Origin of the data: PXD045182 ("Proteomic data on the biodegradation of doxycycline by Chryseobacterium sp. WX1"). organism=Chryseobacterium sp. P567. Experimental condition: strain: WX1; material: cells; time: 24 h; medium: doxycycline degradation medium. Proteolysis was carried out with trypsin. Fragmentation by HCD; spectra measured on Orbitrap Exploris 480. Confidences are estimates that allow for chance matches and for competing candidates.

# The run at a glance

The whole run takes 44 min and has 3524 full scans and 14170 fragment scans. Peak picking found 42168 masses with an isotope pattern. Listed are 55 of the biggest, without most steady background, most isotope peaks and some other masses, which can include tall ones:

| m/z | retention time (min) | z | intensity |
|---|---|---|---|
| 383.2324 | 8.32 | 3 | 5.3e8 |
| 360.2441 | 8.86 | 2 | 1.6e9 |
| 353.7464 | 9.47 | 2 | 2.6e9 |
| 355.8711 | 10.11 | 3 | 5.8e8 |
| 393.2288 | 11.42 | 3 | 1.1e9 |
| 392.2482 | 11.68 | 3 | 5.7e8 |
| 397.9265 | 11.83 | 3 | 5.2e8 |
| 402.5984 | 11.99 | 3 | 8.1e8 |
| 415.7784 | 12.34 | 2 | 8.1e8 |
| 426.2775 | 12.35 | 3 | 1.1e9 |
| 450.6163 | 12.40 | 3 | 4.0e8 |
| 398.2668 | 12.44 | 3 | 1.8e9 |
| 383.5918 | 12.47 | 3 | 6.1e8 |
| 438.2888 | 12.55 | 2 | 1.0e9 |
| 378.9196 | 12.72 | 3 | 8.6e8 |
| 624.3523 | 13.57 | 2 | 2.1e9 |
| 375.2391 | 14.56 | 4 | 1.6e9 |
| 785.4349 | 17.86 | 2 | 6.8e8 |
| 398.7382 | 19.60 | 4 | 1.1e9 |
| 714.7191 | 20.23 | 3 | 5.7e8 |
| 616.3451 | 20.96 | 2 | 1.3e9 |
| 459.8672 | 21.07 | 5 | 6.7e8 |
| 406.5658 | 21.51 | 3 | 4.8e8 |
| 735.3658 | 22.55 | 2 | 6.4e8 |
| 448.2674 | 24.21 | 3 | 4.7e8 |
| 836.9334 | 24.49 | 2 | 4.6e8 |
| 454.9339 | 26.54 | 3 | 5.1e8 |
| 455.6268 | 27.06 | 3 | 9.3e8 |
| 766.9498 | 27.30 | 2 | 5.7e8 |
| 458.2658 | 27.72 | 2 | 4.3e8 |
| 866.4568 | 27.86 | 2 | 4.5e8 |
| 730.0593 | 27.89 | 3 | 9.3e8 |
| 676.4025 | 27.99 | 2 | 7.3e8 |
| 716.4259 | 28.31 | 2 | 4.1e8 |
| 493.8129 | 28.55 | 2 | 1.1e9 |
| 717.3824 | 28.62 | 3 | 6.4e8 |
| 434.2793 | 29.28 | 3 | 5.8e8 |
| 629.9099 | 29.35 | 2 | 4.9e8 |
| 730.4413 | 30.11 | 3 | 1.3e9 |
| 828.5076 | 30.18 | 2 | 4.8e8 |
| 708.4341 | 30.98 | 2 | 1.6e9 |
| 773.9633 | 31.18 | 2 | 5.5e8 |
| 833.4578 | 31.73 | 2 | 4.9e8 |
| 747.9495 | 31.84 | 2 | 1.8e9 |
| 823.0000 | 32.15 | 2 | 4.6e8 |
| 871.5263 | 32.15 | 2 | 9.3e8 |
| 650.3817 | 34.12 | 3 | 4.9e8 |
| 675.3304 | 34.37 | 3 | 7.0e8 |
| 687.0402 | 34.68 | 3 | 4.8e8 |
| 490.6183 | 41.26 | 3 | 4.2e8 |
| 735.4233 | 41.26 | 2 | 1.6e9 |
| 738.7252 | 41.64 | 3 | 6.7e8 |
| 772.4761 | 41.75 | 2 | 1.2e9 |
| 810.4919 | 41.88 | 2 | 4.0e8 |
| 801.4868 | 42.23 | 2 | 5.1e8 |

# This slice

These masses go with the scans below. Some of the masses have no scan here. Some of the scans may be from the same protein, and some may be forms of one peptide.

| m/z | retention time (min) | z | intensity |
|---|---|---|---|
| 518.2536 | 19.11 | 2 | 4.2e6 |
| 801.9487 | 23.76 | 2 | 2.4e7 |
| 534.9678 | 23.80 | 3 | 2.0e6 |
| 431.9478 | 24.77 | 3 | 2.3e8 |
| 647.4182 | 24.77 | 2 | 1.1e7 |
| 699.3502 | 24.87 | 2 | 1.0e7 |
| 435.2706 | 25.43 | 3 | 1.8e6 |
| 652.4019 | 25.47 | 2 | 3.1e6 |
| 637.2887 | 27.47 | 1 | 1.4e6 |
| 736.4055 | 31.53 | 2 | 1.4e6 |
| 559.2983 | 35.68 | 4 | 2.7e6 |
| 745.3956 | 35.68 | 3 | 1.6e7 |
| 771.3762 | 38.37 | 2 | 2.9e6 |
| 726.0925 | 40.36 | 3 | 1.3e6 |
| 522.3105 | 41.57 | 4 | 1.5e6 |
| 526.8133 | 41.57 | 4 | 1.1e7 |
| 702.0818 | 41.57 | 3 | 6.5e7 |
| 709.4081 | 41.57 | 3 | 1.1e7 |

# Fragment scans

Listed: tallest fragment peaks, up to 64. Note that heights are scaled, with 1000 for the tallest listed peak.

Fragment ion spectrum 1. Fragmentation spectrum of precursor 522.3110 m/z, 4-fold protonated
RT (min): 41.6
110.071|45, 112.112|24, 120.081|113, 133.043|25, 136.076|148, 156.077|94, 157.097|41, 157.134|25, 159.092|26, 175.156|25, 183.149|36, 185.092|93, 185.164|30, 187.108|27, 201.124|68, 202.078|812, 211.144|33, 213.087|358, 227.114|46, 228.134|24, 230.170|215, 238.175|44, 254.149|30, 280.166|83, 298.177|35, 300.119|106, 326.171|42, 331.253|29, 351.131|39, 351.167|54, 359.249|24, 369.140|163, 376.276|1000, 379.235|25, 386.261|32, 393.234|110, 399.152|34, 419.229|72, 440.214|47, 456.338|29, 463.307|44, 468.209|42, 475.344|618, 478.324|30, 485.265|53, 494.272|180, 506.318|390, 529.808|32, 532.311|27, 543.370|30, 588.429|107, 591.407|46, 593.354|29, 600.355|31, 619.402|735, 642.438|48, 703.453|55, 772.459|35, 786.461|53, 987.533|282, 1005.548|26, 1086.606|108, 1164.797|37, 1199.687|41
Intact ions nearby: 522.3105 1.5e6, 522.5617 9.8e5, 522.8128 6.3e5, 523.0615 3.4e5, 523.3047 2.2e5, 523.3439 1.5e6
Plausible peptides:
#1 [+229.1629]-YLLPSS[-18.0106]DVLSPDIVK[+229.1629]	45%
#2 [+229.1629]-YLLPS[-18.0106]SDVLSPDIVK[+229.1629]	20%
#3 [+229.1629]-YLLPSSD[-18.0106]VLSPDIVK[+229.1629]	20%
The peaks do not settle the modification site.
From: Uroporphyrinogen-III synthase (EU348_17745, A0A411DUC1, Chryseobacterium indologenes)
Peak annotations (first sequence): 136.08 is imm Y; 157.10 is int. PS-CO; 183.15 is int. LP-CO; 185.09 is int. PS; 201.12 is int. LS; 211.14 is int. LP; 213.09 is int. PD; 230.17 is intact tag; 238.18 is y(2)++; 280.17 is int. LPS-H2O; 298.18 is int. LPS; 300.12 is int. SPD; 326.17 is int. PDI; 359.25 is y(1)-NH3; 369.14 is int. PSS[-18.0106]D; 376.28 is y(1); 393.23 is b(1); 468.21 is int. PSS[-18.0106]DV; 475.34 is y(2); 478.32 is a(2); 506.32 is b(2); 588.43 is y(3); 591.41 is a(3); 619.40 is b(3); 703.45 is y(4); 987.53 is b(7); 1086.61 is b(8); 1199.69 is b(9)

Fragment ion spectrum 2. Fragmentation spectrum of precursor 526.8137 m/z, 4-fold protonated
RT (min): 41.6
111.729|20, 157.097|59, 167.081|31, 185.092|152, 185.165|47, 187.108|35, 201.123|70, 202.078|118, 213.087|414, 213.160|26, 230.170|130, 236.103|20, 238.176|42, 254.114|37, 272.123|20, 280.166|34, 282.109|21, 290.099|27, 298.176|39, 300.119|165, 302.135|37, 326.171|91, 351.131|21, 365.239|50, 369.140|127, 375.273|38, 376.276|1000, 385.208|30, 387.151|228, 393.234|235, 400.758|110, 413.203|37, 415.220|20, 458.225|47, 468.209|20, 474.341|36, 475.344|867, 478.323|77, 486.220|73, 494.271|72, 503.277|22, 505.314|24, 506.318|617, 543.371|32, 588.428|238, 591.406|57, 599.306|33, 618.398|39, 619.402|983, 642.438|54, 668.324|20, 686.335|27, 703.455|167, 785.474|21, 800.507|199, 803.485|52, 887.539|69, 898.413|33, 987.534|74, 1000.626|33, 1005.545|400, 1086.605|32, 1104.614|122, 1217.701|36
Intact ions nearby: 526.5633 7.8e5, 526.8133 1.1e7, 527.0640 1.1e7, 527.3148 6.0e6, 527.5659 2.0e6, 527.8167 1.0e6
Plausible peptides:
#1 [+229.1629]-YLLPSSDVLSPDIVK[+229.1629]	99%
From: Uroporphyrinogen-III synthase (EU348_17745, A0A411DUC1, Chryseobacterium indologenes)
Peak annotations: 157.10 is int. PS-CO; 167.08 is int. PS-H2O; 185.09 is int. PS; 185.17 is int. VL-CO; 201.12 is int. LS; 213.09 is int. PD; 213.16 is int. VL; 230.17 is intact tag; 238.18 is y(2)++; 254.11 is int. PSS-H2O; 272.12 is int. PSS; 280.17 is int. LPS-H2O; 282.11 is int. SPD-H2O; 290.10 is int. SSD; 298.18 is int. LPS; 300.12 is int. SPD; 302.14 is int. SDV; 326.17 is int. PDI; 365.24 is a(1); 376.28 is y(1); 385.21 is int. LPSS; 387.15 is int. PSSD; 393.23 is b(1); 400.76 is y(5)++; 413.20 is int. LSPD; 415.22 is int. SDVL; 475.34 is y(2); 478.32 is a(2); 486.22 is int. PSSDV; 506.32 is b(2); 588.43 is y(3); 591.41 is a(3); 599.31 is int. PSSDVL; 619.40 is b(3); 703.46 is y(4); 785.47 is b(5)-H2O; 800.51 is y(5); 803.49 is b(5); 887.54 is y(6); 987.53 is b(7)-H2O; 1000.63 is y(7); 1005.55 is b(7); 1086.61 is b(8)-H2O; 1104.61 is b(8); 1217.70 is b(9)

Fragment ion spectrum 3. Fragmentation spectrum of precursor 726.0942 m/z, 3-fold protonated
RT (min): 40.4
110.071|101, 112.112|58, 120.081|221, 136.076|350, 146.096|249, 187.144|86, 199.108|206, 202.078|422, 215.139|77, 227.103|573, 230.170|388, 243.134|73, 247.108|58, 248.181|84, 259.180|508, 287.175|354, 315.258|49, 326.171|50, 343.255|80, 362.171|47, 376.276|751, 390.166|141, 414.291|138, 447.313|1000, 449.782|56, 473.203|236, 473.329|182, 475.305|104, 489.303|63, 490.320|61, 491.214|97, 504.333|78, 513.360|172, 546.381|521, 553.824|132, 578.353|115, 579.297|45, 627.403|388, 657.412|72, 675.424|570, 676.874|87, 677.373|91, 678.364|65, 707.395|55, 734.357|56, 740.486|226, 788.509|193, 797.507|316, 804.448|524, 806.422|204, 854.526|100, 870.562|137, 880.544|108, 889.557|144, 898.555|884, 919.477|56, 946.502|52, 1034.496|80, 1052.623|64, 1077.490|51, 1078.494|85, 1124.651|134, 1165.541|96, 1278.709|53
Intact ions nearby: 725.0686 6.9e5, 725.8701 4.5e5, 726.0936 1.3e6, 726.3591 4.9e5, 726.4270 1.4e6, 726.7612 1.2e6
Plausible peptides:
#1 [+229.1629]-LAVNLGTPEYTLEVAK[+229.1629]	99%
From: Aspartate aminotransferase family protein (EU348_05490, A0A411DU21, Chryseobacterium indologenes)
Peak annotations: 136.08 is imm Y; 187.14 is int. TL-CO; 199.11 is int. TP; 215.14 is int. TL; 227.10 is int. PE; 230.17 is intact tag; 243.13 is int. LE; 315.26 is a(1); 343.26 is b(1); 376.28 is y(1); 390.17 is int. PEY; 414.29 is b(2); 447.31 is y(2); 491.21 is int. TPEY; 513.36 is b(3); 546.38 is y(3); 627.40 is b(4); 657.41 is y(4)-H2O; 675.42 is y(4); 740.49 is b(5); 788.51 is y(5); 797.51 is b(6); 870.56 is a(7); 880.54 is b(7)-H2O; 889.56 is y(6); 898.56 is b(7); 1052.62 is y(7); 1124.65 is b(9); 1278.71 is y(9)

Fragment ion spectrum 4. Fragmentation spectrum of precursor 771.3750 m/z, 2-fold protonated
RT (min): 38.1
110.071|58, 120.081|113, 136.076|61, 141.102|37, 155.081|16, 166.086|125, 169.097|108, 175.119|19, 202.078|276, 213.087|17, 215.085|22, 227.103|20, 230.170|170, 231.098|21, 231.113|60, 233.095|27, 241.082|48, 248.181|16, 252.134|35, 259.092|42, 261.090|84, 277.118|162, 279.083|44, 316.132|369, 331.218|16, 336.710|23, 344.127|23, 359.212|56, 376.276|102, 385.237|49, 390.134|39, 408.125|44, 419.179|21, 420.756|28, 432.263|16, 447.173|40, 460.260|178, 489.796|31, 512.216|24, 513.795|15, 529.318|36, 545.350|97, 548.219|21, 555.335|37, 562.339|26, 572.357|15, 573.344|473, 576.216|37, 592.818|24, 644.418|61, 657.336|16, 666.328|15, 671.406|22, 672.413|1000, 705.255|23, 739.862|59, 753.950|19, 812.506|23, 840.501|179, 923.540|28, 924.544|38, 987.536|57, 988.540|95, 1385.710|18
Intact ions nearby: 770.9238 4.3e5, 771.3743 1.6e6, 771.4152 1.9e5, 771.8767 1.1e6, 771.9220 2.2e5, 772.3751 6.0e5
Plausible peptides:
#1 [+229.1629]-ETIVPAM[+15.9949]MEEF	98%
From: Large ribosomal subunit protein uL5 (rplE, A0A411DNG2, Chryseobacterium indologenes)
Peak annotations: 120.08 is imm F; 141.10 is int. PA-CO; 166.09 is y(1); 169.10 is int. PA; 230.17 is intact tag; 231.10 is int. EE-CO; 233.10 is int. ME-CO; 241.08 is int. EE-H2O; 259.09 is int. EE; 261.09 is int. ME; 277.12 is y(2)-H2O; 279.08 is int. M[+15.9949]M; 316.13 is int. PAM[+15.9949]; 331.22 is a(1); 359.21 is b(1); 390.13 is int. MEE; 408.13 is int. M[+15.9949]ME; 432.26 is a(2); 447.17 is int. PAM[+15.9949]M; 460.26 is b(2); 545.35 is a(3); 555.34 is b(3)-H2O; 573.34 is b(3); 576.22 is int. PAM[+15.9949]ME; 644.42 is a(4); 672.41 is b(4); 705.26 is int. PAM[+15.9949]MEE; 812.51 is a(6); 840.50 is b(6); 923.54 is b(7)-CH4SO; 987.54 is b(7)

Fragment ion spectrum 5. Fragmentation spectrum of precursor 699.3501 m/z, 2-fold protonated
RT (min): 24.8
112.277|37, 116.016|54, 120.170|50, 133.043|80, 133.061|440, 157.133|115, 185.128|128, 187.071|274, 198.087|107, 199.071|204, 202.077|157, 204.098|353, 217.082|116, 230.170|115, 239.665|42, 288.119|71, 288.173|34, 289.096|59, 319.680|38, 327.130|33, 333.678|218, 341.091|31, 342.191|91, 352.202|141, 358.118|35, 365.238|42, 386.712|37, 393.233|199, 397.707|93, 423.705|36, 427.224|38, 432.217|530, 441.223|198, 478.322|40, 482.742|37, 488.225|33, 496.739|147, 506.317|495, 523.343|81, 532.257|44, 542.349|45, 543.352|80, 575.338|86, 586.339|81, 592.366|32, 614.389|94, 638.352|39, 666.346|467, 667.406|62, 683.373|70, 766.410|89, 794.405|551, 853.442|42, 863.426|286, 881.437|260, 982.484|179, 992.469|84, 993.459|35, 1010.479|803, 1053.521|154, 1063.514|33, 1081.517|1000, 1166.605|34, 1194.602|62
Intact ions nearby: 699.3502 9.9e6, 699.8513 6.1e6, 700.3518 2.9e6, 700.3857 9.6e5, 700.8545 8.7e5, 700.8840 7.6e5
Plausible peptides:
#1 [+229.1629]-YIC[+57.0215]QSEAIAN	99%
From: Uroporphyrinogen-III synthase (EU348_17745, A0A411DUC1, Chryseobacterium indologenes)
Peak annotations: 133.04 is imm C(cam); 133.06 is y(1); 157.13 is int. AI-CO; 185.13 is int. AI; 187.07 is y(2)-NH3; 199.07 is int. SE-H2O; 204.10 is y(2); 217.08 is int. SE; 230.17 is intact tag; 288.12 is int. SEA; 289.10 is int. C[+57.0215]Q; 365.24 is a(1); 393.23 is b(1); 478.32 is a(2); 506.32 is b(2); 638.35 is a(3); 666.35 is b(3); 766.41 is a(4); 794.41 is b(4); 853.44 is a(5); 863.43 is b(5)-H2O; 881.44 is b(5); 982.48 is a(6); 992.47 is b(6)-H2O; 993.46 is b(6)-NH3; 1010.48 is b(6); 1053.52 is a(7); 1063.51 is b(7)-H2O; 1081.52 is b(7); 1166.61 is a(8); 1194.60 is b(8)

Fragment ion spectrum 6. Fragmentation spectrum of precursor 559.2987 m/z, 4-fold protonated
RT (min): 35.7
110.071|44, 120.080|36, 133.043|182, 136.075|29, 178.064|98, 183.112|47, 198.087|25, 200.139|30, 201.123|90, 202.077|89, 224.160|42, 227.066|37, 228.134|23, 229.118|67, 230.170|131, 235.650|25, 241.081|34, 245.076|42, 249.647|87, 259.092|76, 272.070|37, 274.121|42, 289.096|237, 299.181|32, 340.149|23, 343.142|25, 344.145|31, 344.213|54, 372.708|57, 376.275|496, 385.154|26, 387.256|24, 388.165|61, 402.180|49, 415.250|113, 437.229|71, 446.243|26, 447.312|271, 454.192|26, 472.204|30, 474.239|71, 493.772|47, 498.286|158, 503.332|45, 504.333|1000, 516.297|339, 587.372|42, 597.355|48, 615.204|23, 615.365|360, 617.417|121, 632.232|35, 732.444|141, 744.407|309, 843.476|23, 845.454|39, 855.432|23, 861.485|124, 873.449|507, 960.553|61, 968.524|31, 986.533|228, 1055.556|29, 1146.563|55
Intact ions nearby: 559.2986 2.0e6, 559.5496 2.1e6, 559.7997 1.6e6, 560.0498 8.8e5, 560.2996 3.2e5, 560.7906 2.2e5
Plausible peptides:
#1 [+229.1629]-NATVEELC[+57.0215]QVEDIGAK[+229.1629]	99%
From: a variant or close relative of DNA ligase (ligA, A0A411DR48, Chryseobacterium indologenes)
Peak annotations: 133.04 is imm C(cam); 183.11 is int. TV-H2O; 200.14 is int. QV-CO; 201.12 is int. TV; 224.16 is y(2)++; 227.07 is int. ED-H2O; 228.13 is int. QV; 229.12 is int. VE; 230.17 is intact tag; 241.08 is int. EE-H2O; 245.08 is int. ED; 259.09 is int. EE; 274.12 is int. LC[+57.0215]; 289.10 is int. C[+57.0215]Q; 344.15 is int. VED; 344.21 is b(1); 376.28 is y(1); 387.26 is a(2); 388.17 is int. C[+57.0215]QV; 402.18 is int. LC[+57.0215]Q; 415.25 is b(2); 447.31 is y(2); 472.20 is int. QVED; 498.29 is b(3)-H2O; 504.33 is y(3); 516.30 is b(3); 587.37 is a(4); 597.36 is b(4)-H2O; 615.37 is b(4); 617.42 is y(4); 732.44 is y(5); 744.41 is b(5); 843.48 is y(6)-H2O; 845.45 is a(6); 855.43 is b(6)-H2O; 861.49 is y(6); 873.45 is b(6); 960.55 is y(7); 968.52 is b(7)-H2O; 986.53 is b(7); 1146.56 is b(8)

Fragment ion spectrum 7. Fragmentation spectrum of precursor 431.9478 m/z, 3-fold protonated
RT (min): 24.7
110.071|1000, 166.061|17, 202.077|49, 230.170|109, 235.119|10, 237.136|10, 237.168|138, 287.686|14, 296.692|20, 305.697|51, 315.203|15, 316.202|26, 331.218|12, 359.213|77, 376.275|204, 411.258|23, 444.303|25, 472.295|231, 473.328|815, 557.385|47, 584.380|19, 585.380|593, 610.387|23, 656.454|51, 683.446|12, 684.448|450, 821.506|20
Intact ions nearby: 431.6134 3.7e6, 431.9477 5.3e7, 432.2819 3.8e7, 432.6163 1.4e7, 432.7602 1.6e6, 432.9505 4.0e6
Plausible peptides:
#1 [+229.1629]-ELLVHPK[+229.1629]	98%
From: Aspartate aminotransferase family protein (EU348_05490, A0A411DU21, Chryseobacterium indologenes)
Peak annotations: 110.07 is imm H; 230.17 is intact tag; 235.12 is int. HP; 237.14 is int. VH; 237.17 is y(2)++; 305.70 is y(3)++; 331.22 is a(1); 359.21 is b(1); 376.28 is y(1); 411.26 is b(5)++; 444.30 is a(2); 472.30 is b(2); 473.33 is y(2); 557.39 is a(3); 585.38 is b(3); 610.39 is y(3); 656.45 is a(4); 684.45 is b(4); 821.51 is b(5)

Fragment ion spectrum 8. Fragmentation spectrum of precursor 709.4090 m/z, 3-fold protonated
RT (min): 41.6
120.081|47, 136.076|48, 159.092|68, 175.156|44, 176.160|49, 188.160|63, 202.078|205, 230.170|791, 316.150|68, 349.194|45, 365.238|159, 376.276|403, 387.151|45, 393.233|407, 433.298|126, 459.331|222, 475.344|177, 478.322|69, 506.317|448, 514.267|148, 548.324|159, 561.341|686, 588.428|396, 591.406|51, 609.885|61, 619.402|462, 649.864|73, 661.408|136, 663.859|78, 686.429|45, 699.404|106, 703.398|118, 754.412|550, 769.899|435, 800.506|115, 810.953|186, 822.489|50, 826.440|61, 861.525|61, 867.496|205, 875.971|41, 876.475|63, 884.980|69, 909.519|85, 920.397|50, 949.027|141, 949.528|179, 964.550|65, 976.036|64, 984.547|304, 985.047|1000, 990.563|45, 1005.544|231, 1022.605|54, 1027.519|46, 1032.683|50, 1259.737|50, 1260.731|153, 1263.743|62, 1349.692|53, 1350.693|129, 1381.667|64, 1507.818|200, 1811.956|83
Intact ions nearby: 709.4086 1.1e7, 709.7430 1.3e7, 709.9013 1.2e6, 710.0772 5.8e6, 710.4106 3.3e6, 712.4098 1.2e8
Plausible peptides: no peptide assigned

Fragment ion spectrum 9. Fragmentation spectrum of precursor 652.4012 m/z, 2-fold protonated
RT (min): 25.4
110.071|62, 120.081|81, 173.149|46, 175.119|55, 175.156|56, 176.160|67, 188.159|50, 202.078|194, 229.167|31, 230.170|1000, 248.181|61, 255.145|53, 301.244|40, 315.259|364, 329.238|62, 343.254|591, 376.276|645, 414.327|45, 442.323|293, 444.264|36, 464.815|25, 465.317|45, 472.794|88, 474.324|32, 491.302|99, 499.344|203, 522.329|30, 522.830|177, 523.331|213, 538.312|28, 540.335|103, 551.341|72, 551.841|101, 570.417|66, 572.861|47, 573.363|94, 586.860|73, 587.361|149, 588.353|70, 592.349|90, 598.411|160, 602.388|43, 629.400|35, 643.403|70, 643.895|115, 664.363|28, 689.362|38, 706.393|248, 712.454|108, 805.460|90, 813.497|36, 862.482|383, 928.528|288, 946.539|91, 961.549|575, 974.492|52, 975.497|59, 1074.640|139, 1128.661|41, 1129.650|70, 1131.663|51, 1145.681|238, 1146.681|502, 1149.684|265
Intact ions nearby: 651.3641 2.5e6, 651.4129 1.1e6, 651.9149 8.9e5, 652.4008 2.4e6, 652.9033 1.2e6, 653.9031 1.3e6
Plausible peptides:
#1 [+229.1629]-IVGVNTDK[+229.1629]	98%
From: DNA ligase (ligA, A0A411DR48, Chryseobacterium indologenes)
Peak annotations: 230.17 is intact tag; 315.26 is a(1); 343.25 is b(1); 376.28 is y(1); 414.33 is a(2); 442.32 is b(2); 491.30 is y(2); 499.34 is b(3); 570.42 is a(4); 592.35 is y(3); 598.41 is b(4); 643.40 is p-H2O++; 689.36 is y(4)-NH3; 706.39 is y(4); 712.45 is b(5); 805.46 is y(5); 813.50 is b(6); 862.48 is y(6); 928.53 is b(7); 961.55 is y(7)

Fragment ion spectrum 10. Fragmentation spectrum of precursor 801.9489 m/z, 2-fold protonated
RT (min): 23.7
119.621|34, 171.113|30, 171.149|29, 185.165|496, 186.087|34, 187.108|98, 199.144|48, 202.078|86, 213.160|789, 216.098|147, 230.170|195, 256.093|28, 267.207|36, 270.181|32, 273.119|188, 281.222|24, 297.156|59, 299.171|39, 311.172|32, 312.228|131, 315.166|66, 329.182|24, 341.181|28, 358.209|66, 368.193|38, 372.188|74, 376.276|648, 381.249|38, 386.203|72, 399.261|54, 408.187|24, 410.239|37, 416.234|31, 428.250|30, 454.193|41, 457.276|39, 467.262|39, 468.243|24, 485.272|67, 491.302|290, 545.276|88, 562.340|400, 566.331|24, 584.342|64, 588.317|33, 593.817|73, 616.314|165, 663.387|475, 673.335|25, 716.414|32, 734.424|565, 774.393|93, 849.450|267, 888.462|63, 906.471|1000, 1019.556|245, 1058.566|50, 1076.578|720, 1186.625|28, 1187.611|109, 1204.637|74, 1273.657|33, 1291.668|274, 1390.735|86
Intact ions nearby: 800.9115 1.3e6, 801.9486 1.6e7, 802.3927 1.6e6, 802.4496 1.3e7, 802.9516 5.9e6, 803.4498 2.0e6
Plausible peptides:
#1 IVVSQGLGDATADK[+229.1629]	99%
From: Large ribosomal subunit protein uL5 (rplE, A0A411DNG2, Chryseobacterium indologenes)
Peak annotations: 171.11 is int. GL; 171.15 is int. VV-CO; 185.17 is a(2); 186.09 is int. QG; 187.11 is int. VS; 199.14 is int. VV; 213.16 is b(2); 216.10 is int. SQ; 230.17 is intact tag; 273.12 is int. SQG; 297.16 is int. VSQ-H2O; 299.17 is int. QGL; 312.23 is b(3); 315.17 is int. VSQ; 372.19 is int. VSQG; 376.28 is y(1); 381.25 is b(4)-H2O; 386.20 is int. SQGL; 399.26 is b(4); 491.30 is y(2); 562.34 is y(3); 566.33 is b(6)-H2O; 584.34 is b(6); 593.82 is y(10)-H2O++; 663.39 is y(4); 716.41 is y(5)-H2O; 734.42 is y(5); 849.45 is y(6); 888.46 is y(7)-H2O; 906.47 is y(7); 1019.56 is y(8); 1058.57 is y(9)-H2O; 1076.58 is y(9); 1186.63 is y(10)-H2O; 1187.61 is y(10)-NH3; 1204.64 is y(10); 1273.66 is y(11)-H2O; 1291.67 is y(11); 1390.74 is y(12)

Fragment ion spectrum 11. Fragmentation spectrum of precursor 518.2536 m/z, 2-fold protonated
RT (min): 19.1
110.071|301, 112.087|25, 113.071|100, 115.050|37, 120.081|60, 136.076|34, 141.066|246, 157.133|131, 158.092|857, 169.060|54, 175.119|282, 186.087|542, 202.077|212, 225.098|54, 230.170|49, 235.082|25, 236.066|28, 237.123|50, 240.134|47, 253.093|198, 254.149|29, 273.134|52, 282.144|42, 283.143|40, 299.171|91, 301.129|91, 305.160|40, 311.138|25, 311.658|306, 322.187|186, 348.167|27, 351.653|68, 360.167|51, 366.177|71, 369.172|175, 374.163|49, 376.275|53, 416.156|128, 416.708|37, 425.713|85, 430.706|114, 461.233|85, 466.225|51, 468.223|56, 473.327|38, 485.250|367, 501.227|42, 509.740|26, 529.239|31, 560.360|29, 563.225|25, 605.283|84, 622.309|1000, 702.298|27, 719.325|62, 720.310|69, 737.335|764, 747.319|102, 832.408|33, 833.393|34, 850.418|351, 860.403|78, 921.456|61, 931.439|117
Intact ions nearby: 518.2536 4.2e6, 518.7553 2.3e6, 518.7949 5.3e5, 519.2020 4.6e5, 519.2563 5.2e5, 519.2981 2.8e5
Plausible peptides:
#1 NAIDHYFR	99%
From: Uroporphyrinogen-III synthase (EU348_17745, A0A411DUC1, Chryseobacterium indologenes)
Peak annotations: 110.07 is imm H; 112.09 is imm R-NH3; 120.08 is imm F; 136.08 is imm Y; 158.09 is a(2); 169.06 is b(2)-NH3; 175.12 is y(1); 186.09 is b(2); 225.10 is int. DH-CO; 253.09 is int. DH; 273.13 is int. HY-CO; 282.14 is b(3)-NH3; 283.14 is int. YF-CO; 299.17 is b(3); 301.13 is int. HY; 305.16 is y(2)-NH3; 311.14 is int. YF; 311.66 is y(4)++; 322.19 is y(2); 360.17 is y(5)-H2O++; 366.18 is int. IDH; 369.17 is y(5)++; 416.16 is int. DHY; 416.71 is y(6)-H2O++; 425.71 is y(6)++; 461.23 is y(7)++; 468.22 is y(3)-NH3; 485.25 is y(3); 509.74 is p-NH3++; 529.24 is int. IDHY; 563.23 is int. DHYF; 605.28 is y(4)-NH3; 622.31 is y(4); 719.33 is y(5)-H2O; 720.31 is y(5)-NH3; 737.34 is y(5); 832.41 is y(6)-H2O; 833.39 is y(6)-NH3; 850.42 is y(6); 921.46 is y(7)

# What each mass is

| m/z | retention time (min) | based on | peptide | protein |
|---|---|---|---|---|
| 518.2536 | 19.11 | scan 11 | NAIDHYFR | Uroporphyrinogen-III synthase (A0A411DUC1) |
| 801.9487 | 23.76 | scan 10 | IVVSQGLGDATADK[+229.1629] | rplE |
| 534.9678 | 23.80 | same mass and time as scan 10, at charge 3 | IVVSQGLGDATADK[+229.1629] | rplE |
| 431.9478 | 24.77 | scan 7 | [+229.1629]-ELLVHPK[+229.1629] | Aspartate aminotransferase family protein (A0A411DU21) |
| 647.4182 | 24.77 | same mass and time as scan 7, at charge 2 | [+229.1629]-ELLVHPK[+229.1629] | Aspartate aminotransferase family protein (A0A411DU21) |
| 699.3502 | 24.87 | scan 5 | [+229.1629]-YIC[+57.0215]QSEAIAN | Uroporphyrinogen-III synthase (A0A411DUC1) |
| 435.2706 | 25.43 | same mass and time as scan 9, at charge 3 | [+229.1629]-IVGVNTDK[+229.1629] | ligA |
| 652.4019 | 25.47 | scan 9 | [+229.1629]-IVGVNTDK[+229.1629] | ligA |
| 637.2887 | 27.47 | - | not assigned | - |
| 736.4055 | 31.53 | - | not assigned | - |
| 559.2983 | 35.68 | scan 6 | [+229.1629]-NATVEELC[+57.0215]QVEDIGAK[+229.1629] | a variant or close relative of ligA |
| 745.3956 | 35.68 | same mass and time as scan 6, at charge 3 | [+229.1629]-NATVEELC[+57.0215]QVEDIGAK[+229.1629] | a variant or close relative of ligA |
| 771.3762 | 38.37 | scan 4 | [+229.1629]-ETIVPAM[+15.9949]MEEF | rplE |
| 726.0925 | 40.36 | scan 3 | [+229.1629]-LAVNLGTPEYTLEVAK[+229.1629] | Aspartate aminotransferase family protein (A0A411DU21) |
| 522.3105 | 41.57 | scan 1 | [+229.1629]-YLLPSS[-18.0106]DVLSPDIVK[+229.1629] (site uncertain) | Uroporphyrinogen-III synthase (A0A411DUC1) |
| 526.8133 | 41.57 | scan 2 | [+229.1629]-YLLPSSDVLSPDIVK[+229.1629] | Uroporphyrinogen-III synthase (A0A411DUC1) |
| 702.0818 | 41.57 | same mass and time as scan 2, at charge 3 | [+229.1629]-YLLPSSDVLSPDIVK[+229.1629] | Uroporphyrinogen-III synthase (A0A411DUC1) |
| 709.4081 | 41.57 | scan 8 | not assigned | - |

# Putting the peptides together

- Scans 1, 2, 5 and 11: 3 peptides of Uroporphyrinogen-III synthase (EU348_17745, A0A411DUC1, Chryseobacterium indologenes). These scans cover residues 65-72, 87-96 and 131-145 of its 246 residues.
- Scans 3 and 7: 2 peptides of Aspartate aminotransferase family protein (EU348_05490, A0A411DU21, Chryseobacterium indologenes). These scans cover residues 313-319 and 330-345 of its 391 residues.
- Scans 4 and 10: 2 peptides of Large ribosomal subunit protein uL5 (rplE, A0A411DNG2, Chryseobacterium indologenes). These scans cover residues 13-23 and 37-50 of its 183 residues.
- Scans 6 and 9: 2 peptides of DNA ligase (ligA, A0A411DR48, Chryseobacterium indologenes) or of its close relatives.